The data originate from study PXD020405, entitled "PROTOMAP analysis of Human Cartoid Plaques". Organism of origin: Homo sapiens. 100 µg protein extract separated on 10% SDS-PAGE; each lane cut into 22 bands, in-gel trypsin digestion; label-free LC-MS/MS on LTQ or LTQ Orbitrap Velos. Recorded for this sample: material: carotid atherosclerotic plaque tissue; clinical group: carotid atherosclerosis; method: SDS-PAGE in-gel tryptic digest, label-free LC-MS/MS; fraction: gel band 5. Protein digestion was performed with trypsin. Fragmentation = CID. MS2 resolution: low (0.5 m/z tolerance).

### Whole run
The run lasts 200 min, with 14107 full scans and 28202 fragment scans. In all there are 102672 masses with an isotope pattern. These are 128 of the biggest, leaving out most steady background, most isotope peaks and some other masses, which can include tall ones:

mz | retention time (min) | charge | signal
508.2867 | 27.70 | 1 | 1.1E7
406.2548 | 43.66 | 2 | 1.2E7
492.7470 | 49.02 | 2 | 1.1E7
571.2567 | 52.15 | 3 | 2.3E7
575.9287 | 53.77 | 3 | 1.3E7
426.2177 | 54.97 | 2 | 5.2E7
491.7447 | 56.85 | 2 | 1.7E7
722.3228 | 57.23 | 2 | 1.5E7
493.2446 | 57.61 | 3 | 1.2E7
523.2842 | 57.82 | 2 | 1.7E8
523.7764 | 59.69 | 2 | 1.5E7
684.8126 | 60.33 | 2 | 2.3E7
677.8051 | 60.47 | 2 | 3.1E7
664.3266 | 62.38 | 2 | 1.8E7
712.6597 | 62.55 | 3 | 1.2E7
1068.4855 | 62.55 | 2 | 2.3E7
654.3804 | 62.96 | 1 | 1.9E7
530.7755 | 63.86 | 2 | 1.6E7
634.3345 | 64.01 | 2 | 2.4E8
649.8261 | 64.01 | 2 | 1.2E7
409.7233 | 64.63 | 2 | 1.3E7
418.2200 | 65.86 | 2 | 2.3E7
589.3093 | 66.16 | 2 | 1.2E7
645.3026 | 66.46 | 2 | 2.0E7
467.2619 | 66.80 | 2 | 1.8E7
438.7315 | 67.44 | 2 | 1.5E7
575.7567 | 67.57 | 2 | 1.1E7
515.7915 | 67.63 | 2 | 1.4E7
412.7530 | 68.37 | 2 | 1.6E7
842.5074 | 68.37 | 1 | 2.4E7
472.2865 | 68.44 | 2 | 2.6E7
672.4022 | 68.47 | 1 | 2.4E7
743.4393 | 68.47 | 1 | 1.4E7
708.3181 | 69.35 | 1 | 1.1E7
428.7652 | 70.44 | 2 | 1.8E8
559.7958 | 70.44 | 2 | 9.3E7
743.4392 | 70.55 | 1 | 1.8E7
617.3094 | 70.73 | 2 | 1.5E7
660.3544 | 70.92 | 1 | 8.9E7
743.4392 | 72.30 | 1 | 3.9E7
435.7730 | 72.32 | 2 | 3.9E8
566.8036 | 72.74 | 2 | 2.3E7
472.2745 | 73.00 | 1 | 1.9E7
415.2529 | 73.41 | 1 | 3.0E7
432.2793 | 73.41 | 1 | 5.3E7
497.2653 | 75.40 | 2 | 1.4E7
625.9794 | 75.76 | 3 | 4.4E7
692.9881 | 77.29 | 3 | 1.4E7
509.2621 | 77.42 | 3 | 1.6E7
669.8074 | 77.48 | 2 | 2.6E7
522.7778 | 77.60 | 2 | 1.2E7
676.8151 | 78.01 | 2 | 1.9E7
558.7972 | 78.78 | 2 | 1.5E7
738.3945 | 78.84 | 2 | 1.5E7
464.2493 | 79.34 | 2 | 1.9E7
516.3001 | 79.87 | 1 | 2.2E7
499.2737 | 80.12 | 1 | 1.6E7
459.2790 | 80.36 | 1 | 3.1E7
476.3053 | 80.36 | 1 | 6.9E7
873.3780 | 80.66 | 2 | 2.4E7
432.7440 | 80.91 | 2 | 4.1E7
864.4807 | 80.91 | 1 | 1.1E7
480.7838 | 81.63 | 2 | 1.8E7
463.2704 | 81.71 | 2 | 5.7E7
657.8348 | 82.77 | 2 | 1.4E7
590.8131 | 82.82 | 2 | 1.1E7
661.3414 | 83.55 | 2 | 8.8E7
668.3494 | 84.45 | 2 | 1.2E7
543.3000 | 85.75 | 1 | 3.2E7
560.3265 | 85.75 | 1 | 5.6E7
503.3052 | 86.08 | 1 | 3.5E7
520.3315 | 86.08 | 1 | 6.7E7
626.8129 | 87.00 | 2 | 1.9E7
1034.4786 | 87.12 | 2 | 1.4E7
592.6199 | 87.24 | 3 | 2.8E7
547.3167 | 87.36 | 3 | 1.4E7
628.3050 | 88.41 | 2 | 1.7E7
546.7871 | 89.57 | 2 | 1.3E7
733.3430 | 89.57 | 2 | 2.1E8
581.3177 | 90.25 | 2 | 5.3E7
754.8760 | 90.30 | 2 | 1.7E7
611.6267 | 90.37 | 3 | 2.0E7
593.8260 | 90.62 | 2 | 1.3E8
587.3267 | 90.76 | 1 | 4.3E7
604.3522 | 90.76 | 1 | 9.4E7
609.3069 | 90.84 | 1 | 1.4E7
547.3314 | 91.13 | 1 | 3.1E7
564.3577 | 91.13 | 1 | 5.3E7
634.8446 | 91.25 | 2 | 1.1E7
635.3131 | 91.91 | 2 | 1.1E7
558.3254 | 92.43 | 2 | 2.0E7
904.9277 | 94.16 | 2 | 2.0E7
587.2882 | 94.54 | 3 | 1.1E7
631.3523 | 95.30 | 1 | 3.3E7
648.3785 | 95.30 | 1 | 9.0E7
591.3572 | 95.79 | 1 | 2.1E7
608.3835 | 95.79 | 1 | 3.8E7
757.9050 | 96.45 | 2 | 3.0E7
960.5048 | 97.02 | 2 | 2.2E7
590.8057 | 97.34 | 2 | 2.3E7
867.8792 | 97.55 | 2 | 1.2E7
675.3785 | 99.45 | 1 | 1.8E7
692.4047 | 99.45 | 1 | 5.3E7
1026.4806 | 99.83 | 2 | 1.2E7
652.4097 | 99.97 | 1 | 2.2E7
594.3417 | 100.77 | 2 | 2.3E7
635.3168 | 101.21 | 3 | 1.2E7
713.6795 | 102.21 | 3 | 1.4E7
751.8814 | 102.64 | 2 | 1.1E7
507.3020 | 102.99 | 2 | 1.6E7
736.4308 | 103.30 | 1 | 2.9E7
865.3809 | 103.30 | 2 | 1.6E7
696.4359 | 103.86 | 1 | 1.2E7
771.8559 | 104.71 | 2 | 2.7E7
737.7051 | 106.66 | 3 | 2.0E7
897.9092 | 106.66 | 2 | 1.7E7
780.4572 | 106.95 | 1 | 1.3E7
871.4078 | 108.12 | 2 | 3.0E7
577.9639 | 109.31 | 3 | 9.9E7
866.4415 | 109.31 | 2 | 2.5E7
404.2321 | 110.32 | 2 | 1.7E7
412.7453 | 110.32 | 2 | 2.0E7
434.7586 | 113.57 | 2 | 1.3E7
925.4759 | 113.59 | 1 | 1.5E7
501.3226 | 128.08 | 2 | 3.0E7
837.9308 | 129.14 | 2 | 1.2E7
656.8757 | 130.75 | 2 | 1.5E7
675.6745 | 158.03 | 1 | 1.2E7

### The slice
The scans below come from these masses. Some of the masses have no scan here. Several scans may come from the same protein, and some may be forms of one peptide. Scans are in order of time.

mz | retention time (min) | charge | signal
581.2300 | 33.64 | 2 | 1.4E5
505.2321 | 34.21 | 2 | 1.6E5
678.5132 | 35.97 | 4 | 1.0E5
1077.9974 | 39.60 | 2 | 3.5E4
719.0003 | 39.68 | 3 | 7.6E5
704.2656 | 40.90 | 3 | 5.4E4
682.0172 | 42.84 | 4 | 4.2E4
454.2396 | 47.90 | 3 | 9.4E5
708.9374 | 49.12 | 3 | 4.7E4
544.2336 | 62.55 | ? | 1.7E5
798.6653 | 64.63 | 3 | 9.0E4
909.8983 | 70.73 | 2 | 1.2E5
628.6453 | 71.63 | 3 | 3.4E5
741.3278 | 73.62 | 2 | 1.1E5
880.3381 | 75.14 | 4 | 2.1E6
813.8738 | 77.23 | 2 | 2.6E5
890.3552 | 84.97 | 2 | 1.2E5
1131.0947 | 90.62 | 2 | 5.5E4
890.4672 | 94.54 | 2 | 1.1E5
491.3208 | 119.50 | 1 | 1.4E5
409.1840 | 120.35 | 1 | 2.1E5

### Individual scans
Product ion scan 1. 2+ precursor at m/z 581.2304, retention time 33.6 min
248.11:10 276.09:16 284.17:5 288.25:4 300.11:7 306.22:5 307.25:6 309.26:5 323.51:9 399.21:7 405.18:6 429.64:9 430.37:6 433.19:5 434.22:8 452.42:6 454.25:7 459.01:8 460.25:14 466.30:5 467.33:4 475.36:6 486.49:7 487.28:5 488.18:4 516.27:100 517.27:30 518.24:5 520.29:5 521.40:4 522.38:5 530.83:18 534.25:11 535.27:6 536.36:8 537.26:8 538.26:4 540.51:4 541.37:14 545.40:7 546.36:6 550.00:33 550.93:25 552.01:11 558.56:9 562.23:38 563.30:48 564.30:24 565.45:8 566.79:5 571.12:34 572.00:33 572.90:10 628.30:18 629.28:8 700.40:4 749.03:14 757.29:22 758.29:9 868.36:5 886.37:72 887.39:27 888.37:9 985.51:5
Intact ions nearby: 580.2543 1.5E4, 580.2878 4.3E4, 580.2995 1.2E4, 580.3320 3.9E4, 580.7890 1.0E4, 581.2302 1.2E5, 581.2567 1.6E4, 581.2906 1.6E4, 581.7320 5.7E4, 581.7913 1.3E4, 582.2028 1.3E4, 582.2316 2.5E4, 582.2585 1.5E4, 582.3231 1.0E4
Fragment ions: 307.25 y2, 454.25 y3, 541.37 y4, 628.30 y5, 757.29 y6, 886.37 y7, 530.83 y8++, 276.09 b2, 405.18 b3, 534.25 b4, 868.36 y7-H2O, 516.27 b4-H2O, 248.11 a2, 517.27 b4-H2O 13C, 629.28 y5 13C, 758.29 y6 13C, 887.39 y7 13C
Peptide candidates:
  TC(+71.04)EESSFC(+57.02)K - probable
From: Neutral alpha-glucosidase AB (GANAB, Q14697)

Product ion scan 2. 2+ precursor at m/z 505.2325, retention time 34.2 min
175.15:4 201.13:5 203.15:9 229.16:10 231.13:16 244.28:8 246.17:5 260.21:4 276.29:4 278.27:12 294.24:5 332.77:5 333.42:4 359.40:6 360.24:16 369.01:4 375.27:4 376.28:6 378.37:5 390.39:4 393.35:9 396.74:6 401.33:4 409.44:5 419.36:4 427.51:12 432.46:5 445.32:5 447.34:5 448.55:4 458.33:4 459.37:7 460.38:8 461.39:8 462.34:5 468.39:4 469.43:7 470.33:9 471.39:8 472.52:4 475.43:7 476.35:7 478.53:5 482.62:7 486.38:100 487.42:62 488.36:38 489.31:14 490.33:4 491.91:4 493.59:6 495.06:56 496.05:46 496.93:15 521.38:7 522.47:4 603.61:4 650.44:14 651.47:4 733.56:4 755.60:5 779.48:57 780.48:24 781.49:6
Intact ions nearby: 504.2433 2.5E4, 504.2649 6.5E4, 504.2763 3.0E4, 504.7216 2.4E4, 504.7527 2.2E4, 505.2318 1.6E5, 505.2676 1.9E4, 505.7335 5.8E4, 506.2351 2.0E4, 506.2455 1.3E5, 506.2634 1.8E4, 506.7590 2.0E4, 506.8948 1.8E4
Fragment ions: 175.15 y1, 246.17 y2, 359.40 y3, 488.36 y4, 393.35 b3, 229.16 y2-NH3, 470.33 y4-H2O, 375.27 b3-H2O, 376.28 b3-NH3, 489.31 y4 13C
Peptide candidates:
  NDYEELAR - confident
From: Short transient receptor potential channel 1 (TRPC1, P48995)

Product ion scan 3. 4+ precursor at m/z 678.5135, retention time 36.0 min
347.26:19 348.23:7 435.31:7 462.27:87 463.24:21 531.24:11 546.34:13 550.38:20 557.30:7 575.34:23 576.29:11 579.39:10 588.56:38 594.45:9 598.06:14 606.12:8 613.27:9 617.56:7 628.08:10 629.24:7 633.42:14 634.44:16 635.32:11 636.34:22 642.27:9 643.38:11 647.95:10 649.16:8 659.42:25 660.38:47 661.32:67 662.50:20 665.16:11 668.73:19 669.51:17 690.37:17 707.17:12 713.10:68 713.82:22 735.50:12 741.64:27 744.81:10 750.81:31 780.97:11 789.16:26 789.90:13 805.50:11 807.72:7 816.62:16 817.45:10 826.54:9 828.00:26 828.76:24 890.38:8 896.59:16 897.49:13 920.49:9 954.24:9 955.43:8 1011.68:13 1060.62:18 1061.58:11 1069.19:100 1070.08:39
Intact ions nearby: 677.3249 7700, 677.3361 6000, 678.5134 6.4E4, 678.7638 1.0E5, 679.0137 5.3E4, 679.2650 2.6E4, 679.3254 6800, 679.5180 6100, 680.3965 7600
Fragment ions: 347.26 y3, 462.27 y4, 575.34 y5, 690.37 y6, 805.50 y7, 920.49 y8, 826.54 y15++, 890.38 y16++, 588.56 b10++, 780.97 b14++, 816.62 b15++, 896.59 b16++, 1011.68 b18++, 1069.19 b19++, 713.10 b19+++, 750.81 b20+++, 557.30 y5-H2O, 463.24 y4 13C, 576.29 y5 13C
Peptide candidates:
  NDDQKDTDQDGRGDAC(+57.02)DDDIDGDR - confident
From: Cartilage oligomeric matrix protein (COMP, P49747)

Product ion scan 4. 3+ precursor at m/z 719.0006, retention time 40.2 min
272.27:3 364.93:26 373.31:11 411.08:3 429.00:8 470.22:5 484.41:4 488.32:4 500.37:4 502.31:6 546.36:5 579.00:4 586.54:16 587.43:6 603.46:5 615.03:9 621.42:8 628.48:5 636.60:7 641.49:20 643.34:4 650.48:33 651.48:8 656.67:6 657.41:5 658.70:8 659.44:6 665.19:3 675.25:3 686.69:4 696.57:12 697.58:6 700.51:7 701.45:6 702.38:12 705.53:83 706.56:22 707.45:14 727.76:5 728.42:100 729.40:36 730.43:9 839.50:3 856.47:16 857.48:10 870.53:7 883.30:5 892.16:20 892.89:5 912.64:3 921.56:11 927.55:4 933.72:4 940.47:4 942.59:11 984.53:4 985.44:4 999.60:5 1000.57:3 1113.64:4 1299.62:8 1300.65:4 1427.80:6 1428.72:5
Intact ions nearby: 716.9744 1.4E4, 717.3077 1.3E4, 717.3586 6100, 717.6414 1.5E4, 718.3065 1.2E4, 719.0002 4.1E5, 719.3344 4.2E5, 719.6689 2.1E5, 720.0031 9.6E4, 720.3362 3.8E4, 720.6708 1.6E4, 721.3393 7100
Fragment ions: 272.27 y2, 373.31 y3, 502.31 y4, 728.42 y6, 364.93 y6++, 856.47 y7, 927.55 y8, 984.53 y9, 579.00 y11++, 643.34 y12++, 702.38 b7, 870.53 b9, 999.60 b10, 500.37 b10++, 586.54 b12++, 615.03 b13++, 1299.62 b14, 650.48 b14++, 1427.80 b15, 892.16 b18++, 942.59 b19++, 839.50 y7-NH3, 641.49 b14-H2O++, 705.53 b15-H2O++, 729.40 y6 13C, 857.48 y7 13C, 1000.57 b10 13C, 1300.65 b14 13C, 1428.72 b15 13C
Peptide candidates:
  VSQGSKDPAEGDGAQPEETPR - confident
From: Neutral alpha-glucosidase AB (GANAB, Q14697)

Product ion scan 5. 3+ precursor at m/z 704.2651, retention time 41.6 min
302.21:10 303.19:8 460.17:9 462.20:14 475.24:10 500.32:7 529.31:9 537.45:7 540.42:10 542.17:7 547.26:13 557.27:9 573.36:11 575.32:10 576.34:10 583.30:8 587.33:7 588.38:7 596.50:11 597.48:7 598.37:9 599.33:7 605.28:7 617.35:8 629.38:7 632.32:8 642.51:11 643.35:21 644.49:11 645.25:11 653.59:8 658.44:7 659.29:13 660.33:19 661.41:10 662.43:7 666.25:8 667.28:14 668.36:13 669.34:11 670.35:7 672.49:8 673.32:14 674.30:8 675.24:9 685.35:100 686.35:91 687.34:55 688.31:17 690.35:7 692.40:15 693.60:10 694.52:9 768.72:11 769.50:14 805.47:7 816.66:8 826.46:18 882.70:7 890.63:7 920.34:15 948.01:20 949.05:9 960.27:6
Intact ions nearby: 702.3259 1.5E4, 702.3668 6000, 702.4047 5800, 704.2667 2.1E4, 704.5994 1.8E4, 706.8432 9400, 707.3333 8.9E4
Compared with scan 3, the neutral mass is about 600.25 Da lighter. The peaks in common include scan 3's y4, y5, y6, y7, y8, y15++ and y16++. Moved by the same mass, divided by the ion's charge: that scan's b16++ to 596.50 (b11++ here).
Fragment ions: 462.20 y4, 575.32 y5, 690.35 y6, 805.47 y7, 920.34 y8, 576.34 y10++, 826.46 y15++, 890.63 y16++, 948.01 y17++, 460.17 b4, 960.27 b9, 596.50 b11++, 673.32 y6-NH3, 587.33 b11-H2O++, 557.27 y5-H2O or b5-H2O, 632.32 b6 or y17+++, 768.72 b14++ or y14++, 674.30 y6-NH3 13C
Peptide candidates:
  DTDQDGRGDAC(+57.02)DDDIDGDR - confident
From: Cartilage oligomeric matrix protein (COMP, P49747)

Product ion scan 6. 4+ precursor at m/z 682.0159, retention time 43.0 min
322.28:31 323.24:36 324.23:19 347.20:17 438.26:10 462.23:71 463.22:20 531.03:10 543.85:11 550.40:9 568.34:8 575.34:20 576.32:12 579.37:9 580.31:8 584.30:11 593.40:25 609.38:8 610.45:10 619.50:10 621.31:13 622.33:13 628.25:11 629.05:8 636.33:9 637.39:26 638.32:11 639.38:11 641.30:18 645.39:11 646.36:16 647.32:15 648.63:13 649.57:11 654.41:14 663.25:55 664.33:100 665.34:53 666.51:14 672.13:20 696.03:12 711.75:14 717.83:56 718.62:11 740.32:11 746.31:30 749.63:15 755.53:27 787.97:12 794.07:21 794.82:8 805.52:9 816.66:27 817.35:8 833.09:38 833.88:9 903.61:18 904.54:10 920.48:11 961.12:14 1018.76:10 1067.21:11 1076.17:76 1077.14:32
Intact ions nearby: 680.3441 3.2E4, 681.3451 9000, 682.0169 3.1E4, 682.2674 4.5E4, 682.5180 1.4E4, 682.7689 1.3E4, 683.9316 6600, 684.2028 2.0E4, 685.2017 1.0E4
Fragment ions: nothing assigned
Peptide candidates: not identified

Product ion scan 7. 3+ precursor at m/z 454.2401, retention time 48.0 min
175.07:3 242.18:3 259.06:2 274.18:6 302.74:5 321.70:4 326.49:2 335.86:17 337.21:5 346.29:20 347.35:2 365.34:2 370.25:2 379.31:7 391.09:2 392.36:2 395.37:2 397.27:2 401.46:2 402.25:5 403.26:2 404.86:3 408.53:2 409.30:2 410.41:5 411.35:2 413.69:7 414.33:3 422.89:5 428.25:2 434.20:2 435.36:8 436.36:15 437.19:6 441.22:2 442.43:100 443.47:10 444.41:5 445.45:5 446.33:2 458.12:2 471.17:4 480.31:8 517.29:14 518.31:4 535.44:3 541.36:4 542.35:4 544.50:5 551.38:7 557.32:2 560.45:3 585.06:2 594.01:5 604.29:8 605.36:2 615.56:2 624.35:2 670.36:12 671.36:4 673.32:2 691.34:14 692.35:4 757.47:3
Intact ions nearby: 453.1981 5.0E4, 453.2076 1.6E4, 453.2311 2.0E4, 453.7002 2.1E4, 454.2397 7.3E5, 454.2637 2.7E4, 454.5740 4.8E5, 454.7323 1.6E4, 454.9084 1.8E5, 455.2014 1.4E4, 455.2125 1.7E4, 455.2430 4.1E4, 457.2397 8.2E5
Fragment ions: 175.07 y1, 274.18 y2, 402.25 y3, 517.29 y4, 604.29 y5, 691.34 y6, 346.29 y6++, 560.45 y10++, 242.18 b2, 541.36 b5, 670.36 b6, 335.86 b6++, 757.47 b7, 379.31 b7++, 480.31 b9++, 403.26 y3 13C, 518.31 y4 13C, 605.36 y5 13C, 671.36 b6 13C, 692.35 y6 13C
Peptide candidates:
  LKGELESSDQVR - confident
From: Ribosome-binding protein 1 (RRBP1, Q9P2E9)

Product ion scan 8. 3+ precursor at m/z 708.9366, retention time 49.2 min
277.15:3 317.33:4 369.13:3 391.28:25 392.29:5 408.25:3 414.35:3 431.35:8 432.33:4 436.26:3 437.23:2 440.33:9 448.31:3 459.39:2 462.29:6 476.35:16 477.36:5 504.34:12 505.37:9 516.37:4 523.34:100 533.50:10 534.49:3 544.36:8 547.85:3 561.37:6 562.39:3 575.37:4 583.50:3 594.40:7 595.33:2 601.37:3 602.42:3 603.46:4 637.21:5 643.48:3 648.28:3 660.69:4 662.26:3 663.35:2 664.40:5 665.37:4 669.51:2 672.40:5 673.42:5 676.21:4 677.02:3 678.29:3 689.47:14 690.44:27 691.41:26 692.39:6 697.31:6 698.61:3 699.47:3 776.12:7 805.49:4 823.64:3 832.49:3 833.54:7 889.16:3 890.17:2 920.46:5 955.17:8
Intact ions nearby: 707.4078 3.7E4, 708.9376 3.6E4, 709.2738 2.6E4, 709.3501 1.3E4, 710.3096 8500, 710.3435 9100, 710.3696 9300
Compared with scan 5, this peptide measures about 14.01 Da heavier. Shared peaks include scan 5's y4, y6, y7 and y8. Shifted by that mass, divided by the ion's charge: that scan's y17++ to 955.17.
Fragment ions: 462.29 y4, 690.44 y6, 805.49 y7, 920.46 y8, 955.17 y17++
Peptide candidates:
  DTDQDGRGDAC(+71.04)DDDIDGDR - probable
From: Cartilage oligomeric matrix protein (COMP, P49747)

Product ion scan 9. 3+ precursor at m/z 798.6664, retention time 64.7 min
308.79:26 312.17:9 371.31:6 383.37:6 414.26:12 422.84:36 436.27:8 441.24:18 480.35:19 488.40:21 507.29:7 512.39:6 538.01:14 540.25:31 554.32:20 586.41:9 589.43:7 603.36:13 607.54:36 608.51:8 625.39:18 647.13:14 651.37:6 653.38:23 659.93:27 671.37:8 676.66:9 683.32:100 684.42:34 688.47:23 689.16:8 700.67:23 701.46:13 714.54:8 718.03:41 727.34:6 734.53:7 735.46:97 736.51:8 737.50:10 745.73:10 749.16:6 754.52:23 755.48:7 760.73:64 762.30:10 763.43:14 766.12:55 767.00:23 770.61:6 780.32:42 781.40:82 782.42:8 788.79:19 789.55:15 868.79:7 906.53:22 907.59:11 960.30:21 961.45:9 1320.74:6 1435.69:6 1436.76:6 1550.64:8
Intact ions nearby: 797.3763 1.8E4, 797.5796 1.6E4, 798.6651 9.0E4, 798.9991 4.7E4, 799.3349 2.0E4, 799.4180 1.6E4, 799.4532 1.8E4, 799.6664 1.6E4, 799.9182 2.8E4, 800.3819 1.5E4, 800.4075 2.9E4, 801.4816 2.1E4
Fragment ions: 308.79 y5++, 422.84 y7++, 480.35 y8++, 538.01 y9++, 718.03 y12++, 607.54 y16+++, 688.47 y18+++, 760.73 y20+++, 960.30 b9, 603.36 b11++, 1435.69 b13, 1550.64 b14, 586.41 y10-H2O++, 507.29 b10-H2O++, 961.45 b9 13C, 1436.76 b13 13C
Peptide candidates:
  DTDQDGRGDAC(+71.04)DDDIDGDRIR - unlikely
From: Cartilage oligomeric matrix protein (COMP, P49747), if the peptide is right

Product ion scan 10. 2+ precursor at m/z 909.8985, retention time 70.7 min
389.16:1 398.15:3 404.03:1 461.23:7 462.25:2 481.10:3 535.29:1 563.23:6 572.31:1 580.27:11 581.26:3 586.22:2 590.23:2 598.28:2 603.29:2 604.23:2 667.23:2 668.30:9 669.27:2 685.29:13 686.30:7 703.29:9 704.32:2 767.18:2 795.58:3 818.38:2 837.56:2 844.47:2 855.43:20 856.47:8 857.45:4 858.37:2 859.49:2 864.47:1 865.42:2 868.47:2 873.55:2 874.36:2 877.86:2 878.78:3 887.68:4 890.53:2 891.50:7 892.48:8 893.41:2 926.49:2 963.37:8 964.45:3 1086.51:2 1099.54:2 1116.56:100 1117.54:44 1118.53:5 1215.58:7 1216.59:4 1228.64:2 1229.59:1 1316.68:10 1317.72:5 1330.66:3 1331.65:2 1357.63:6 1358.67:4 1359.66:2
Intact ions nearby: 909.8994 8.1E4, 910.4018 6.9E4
Fragment ions: nothing assigned
Peptide candidates: no reliable match

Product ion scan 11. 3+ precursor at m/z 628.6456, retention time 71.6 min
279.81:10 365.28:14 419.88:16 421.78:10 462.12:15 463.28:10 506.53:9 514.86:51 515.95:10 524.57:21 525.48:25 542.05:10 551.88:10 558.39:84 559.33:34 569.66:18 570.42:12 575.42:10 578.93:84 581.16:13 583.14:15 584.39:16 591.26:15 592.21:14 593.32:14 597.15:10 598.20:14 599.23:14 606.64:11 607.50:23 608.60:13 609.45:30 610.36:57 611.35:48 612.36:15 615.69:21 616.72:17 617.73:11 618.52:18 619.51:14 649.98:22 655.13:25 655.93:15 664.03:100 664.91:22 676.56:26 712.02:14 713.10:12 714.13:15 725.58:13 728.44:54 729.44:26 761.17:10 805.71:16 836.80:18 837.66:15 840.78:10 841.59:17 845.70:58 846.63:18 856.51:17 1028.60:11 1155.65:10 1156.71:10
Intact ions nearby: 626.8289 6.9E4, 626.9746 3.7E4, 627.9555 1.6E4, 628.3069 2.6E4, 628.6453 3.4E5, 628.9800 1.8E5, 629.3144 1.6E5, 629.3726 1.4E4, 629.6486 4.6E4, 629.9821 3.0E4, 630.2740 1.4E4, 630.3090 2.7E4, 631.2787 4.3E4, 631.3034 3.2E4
Fragment ions: 558.39 y6, 728.44 y8, 856.51 y9, 1155.65 y12, 845.70 y18++, 462.12 b5, 575.42 b6, 421.78 b9++, 1028.60 b11, 514.86 b11++, 607.50 b13++, 664.03 b14++, 805.71 b17++, 365.28 b4 or b8++, 559.33 y6 13C
Peptide candidates:
  GHP(+15.99)GPP(+15.99)GPP(+15.99)GEQGLP(+15.99)GLAGK - possible
  GHP(+15.99)GPPGP(+15.99)P(+15.99)GEQGLP(+15.99)GLAGK - unlikely
These differ only in where the modification sits.
From: Collagen alpha-1(V) chain (COL5A1, P20908), if the peptide is right

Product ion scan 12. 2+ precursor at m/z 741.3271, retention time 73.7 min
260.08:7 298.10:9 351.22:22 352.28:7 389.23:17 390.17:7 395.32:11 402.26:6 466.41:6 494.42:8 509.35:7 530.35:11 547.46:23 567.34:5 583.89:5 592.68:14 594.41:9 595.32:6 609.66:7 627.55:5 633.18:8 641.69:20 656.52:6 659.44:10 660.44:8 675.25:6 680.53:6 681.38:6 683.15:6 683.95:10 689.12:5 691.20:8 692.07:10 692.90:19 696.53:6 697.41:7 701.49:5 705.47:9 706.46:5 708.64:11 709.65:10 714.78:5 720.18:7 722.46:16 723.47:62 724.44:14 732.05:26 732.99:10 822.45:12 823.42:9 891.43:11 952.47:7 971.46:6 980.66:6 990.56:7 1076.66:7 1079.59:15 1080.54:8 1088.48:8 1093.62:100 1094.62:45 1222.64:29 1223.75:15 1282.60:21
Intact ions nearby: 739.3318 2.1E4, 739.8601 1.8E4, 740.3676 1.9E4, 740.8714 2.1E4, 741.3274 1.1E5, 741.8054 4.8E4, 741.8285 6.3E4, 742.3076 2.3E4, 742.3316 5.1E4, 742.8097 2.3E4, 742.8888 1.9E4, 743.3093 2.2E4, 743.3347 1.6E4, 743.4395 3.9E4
Fragment ions: 402.26 y3, 530.35 y4, 659.44 y5, 822.45 y6, 1093.62 y8, 547.46 y8++, 1222.64 y9, 692.07 y10++, 260.08 b2, 389.23 b3, 823.42 b6, 952.47 b7, 1094.62 y8 13C, 1223.75 y9 13C
Peptide candidates:
  VC(+57.02)EPC(+71.04)YEQLNR - likely
From: Hepatocyte growth factor-regulated tyrosine kinase substrate (HGS, O14964), if the peptide is right

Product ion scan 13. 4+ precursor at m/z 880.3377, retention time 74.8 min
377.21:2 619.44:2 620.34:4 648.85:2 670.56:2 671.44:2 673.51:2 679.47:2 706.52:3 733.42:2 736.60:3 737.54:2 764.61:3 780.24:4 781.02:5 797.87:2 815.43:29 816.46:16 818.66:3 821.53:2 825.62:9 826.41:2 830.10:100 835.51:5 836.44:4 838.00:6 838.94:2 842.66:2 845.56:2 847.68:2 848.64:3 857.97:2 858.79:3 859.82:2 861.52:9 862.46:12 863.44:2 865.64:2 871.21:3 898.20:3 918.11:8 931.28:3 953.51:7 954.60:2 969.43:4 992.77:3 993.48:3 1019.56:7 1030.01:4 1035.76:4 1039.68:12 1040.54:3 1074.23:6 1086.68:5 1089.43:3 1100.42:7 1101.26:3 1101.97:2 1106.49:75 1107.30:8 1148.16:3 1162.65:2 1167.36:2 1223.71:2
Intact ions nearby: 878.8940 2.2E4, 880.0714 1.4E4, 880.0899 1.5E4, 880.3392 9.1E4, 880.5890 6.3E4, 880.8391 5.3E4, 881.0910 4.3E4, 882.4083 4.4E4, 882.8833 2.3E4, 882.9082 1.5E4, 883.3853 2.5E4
Fragment ions: 918.11 y16++, 953.51 y17++, 1039.68 y19++, 1106.49 y30+++
Peptide candidates:
  SNPDQADVDHDFVGDAC(+57.02)DSDQDQDGDGHQDSR as its M+1 isotope - probable
From: Cartilage oligomeric matrix protein (COMP, P49747)

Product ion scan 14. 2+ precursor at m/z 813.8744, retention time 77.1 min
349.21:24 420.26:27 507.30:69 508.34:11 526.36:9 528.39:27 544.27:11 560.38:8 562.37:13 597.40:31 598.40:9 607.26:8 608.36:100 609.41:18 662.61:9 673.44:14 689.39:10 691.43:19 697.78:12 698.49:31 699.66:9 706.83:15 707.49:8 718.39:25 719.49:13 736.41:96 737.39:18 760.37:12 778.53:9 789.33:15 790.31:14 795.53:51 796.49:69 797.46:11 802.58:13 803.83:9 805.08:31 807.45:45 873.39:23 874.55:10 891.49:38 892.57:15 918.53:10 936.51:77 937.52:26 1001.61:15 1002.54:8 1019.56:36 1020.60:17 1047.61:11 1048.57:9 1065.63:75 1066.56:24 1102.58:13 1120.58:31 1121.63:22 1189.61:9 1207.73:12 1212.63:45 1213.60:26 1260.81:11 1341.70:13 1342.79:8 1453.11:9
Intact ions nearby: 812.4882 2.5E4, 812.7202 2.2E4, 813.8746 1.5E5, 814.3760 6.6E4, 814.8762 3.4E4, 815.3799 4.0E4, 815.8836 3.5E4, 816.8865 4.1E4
Fragment ions: 349.21 y2, 420.26 y3, 507.30 y4, 608.36 y5, 736.41 y6, 807.45 y7, 936.51 y8, 1065.63 y9, 1212.63 y10, 1341.70 y11, 706.83 y12++, 562.37 b5, 691.43 b6, 891.49 b8, 1019.56 b9, 1120.58 b10, 1207.73 b11, 718.39 y6-H2O, 544.27 b5-H2O, 673.44 b6-H2O, 873.39 b8-H2O, 1001.61 b9-H2O, 1102.58 b10-H2O, 1189.61 b11-H2O, 805.08 precursor-H2O++, 508.34 y4 13C, 609.41 y5 13C, 719.49 y6-H2O 13C, 737.39 y6 13C, 874.55 b8-H2O 13C, 892.57 b8 13C, 937.52 y8 13C, 1020.60 b9 13C, 1066.56 y9 13C, 1121.63 b10 13C, 1213.60 y10 13C, 1342.79 y11 13C
Peptide candidates:
  LTAEFEEAQTSAC(+71.04)R - probable
From: Ribosome-binding protein 1 (RRBP1, Q9P2E9)

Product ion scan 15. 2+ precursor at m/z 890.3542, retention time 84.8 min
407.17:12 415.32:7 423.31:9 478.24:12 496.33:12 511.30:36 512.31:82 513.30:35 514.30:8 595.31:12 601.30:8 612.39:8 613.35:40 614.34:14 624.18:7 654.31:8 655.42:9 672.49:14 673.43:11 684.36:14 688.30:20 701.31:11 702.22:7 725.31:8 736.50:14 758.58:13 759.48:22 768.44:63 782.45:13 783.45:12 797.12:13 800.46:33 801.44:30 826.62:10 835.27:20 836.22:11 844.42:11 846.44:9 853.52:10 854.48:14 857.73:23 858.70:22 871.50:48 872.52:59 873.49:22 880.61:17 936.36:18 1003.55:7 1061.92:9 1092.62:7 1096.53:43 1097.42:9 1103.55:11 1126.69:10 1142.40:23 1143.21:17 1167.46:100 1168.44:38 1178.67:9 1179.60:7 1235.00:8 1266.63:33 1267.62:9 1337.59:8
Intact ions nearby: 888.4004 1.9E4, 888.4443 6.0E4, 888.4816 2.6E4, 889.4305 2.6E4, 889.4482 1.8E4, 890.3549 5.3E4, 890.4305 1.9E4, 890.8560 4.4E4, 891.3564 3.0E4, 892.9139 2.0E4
Fragment ions: 601.30 y4, 688.30 y5, 835.27 y6, 936.36 y7, 1096.53 y8, 1167.46 y9, 1266.63 y10, 1337.59 y11, 768.44 y13++, 613.35 b6, 684.36 b7, 844.42 b8, 1092.62 b10, 423.31 y3-H2O, 496.33 b5-H2O, 595.31 b6-H2O, 415.32 a4, 614.34 b6 13C, 836.22 y6 13C, 1097.42 y8 13C, 1168.44 y9 13C, 1267.62 y10 13C
Peptide candidates:
  EDPTAVAC(+57.02)TFSC(+57.02)M(+15.99)M(+15.99)K - confident
From: Coatomer subunit gamma-1 (COPG1, Q9Y678)

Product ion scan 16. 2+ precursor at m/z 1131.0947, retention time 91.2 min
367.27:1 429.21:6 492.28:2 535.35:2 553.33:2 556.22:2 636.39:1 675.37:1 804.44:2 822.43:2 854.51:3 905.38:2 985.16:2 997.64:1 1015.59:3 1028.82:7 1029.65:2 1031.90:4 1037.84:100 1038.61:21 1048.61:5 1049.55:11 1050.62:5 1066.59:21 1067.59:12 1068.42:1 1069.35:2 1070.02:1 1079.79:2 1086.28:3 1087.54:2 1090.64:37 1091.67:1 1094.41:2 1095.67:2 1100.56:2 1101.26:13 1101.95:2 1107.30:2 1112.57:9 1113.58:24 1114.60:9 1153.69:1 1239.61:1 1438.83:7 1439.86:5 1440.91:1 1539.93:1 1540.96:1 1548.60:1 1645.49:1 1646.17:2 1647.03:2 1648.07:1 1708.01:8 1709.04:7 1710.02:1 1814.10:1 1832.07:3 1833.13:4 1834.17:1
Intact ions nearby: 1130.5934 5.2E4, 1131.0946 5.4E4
Fragment ions: 429.21 y5, 1438.83 y16, 1708.01 y19, 854.51 y19++, 1037.84 y23++, 1832.07 b20, 1028.82 y23-H2O++, 1090.64 b12-NH3, 1091.67 b12-NH3 13C, 1439.86 y16 13C, 1709.04 y19 13C
Peptide candidates:
  SVPPATPATPTSPATVDAAVPGAGK as its M+1 isotope - probable
From: Phostensin (PPP1R18, Q6NYC8)

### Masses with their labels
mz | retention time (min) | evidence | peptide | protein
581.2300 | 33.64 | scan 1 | TC(+71.04)EESSFC(+57.02)K | GANAB
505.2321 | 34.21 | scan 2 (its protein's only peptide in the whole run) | NDYEELAR | TRPC1 (rests on one peptide)
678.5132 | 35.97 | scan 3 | NDDQKDTDQDGRGDAC(+57.02)DDDIDGDR | COMP
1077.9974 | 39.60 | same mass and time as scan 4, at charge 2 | VSQGSKDPAEGDGAQPEETPR | GANAB
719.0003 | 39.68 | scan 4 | VSQGSKDPAEGDGAQPEETPR | GANAB
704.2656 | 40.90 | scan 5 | DTDQDGRGDAC(+57.02)DDDIDGDR | COMP
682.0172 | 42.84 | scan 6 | unlabelled | -
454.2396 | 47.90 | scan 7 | LKGELESSDQVR | RRBP1
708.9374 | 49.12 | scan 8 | DTDQDGRGDAC(+71.04)DDDIDGDR | COMP
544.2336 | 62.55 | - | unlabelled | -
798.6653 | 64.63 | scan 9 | DTDQDGRGDAC(+71.04)DDDIDGDRIR (only a guess) | COMP, if the peptide is right
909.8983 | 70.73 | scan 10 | unlabelled | -
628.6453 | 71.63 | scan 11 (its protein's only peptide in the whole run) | GHP(+15.99)GPP(+15.99)GPP(+15.99)GEQGLP(+15.99)GLAGK (only a guess) | COL5A1, if the peptide is right (rests on one peptide)
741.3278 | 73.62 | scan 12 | VC(+57.02)EPC(+71.04)YEQLNR (uncertain) | HGS, if the peptide is right
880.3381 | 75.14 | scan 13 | SNPDQADVDHDFVGDAC(+57.02)DSDQDQDGDGHQDSR as its M+1 isotope | COMP
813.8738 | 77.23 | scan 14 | LTAEFEEAQTSAC(+71.04)R | RRBP1
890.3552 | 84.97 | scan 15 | EDPTAVAC(+57.02)TFSC(+57.02)M(+15.99)M(+15.99)K | COPG1
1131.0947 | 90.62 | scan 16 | SVPPATPATPTSPATVDAAVPGAGK as its M+1 isotope | PPP1R18
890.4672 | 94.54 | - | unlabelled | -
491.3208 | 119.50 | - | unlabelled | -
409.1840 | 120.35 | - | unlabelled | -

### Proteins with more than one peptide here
- Scans 1 and 4: 2 peptides of Neutral alpha-glucosidase AB (GANAB, Q14697). These scans cover residues 40-48 and 186-206 of its 944 residues.
- Scans 3, 5, 8 and 13: 3 peptides of Cartilage oligomeric matrix protein (COMP, P49747). These scans cover residues 356-379 and 414-445 of its 757 residues. Scan 9 may belong here too.
- Scans 7 and 14: 2 peptides of Ribosome-binding protein 1 (RRBP1, Q9P2E9). These scans cover residues 1184-1195 and 1311-1324 of its 1410 residues.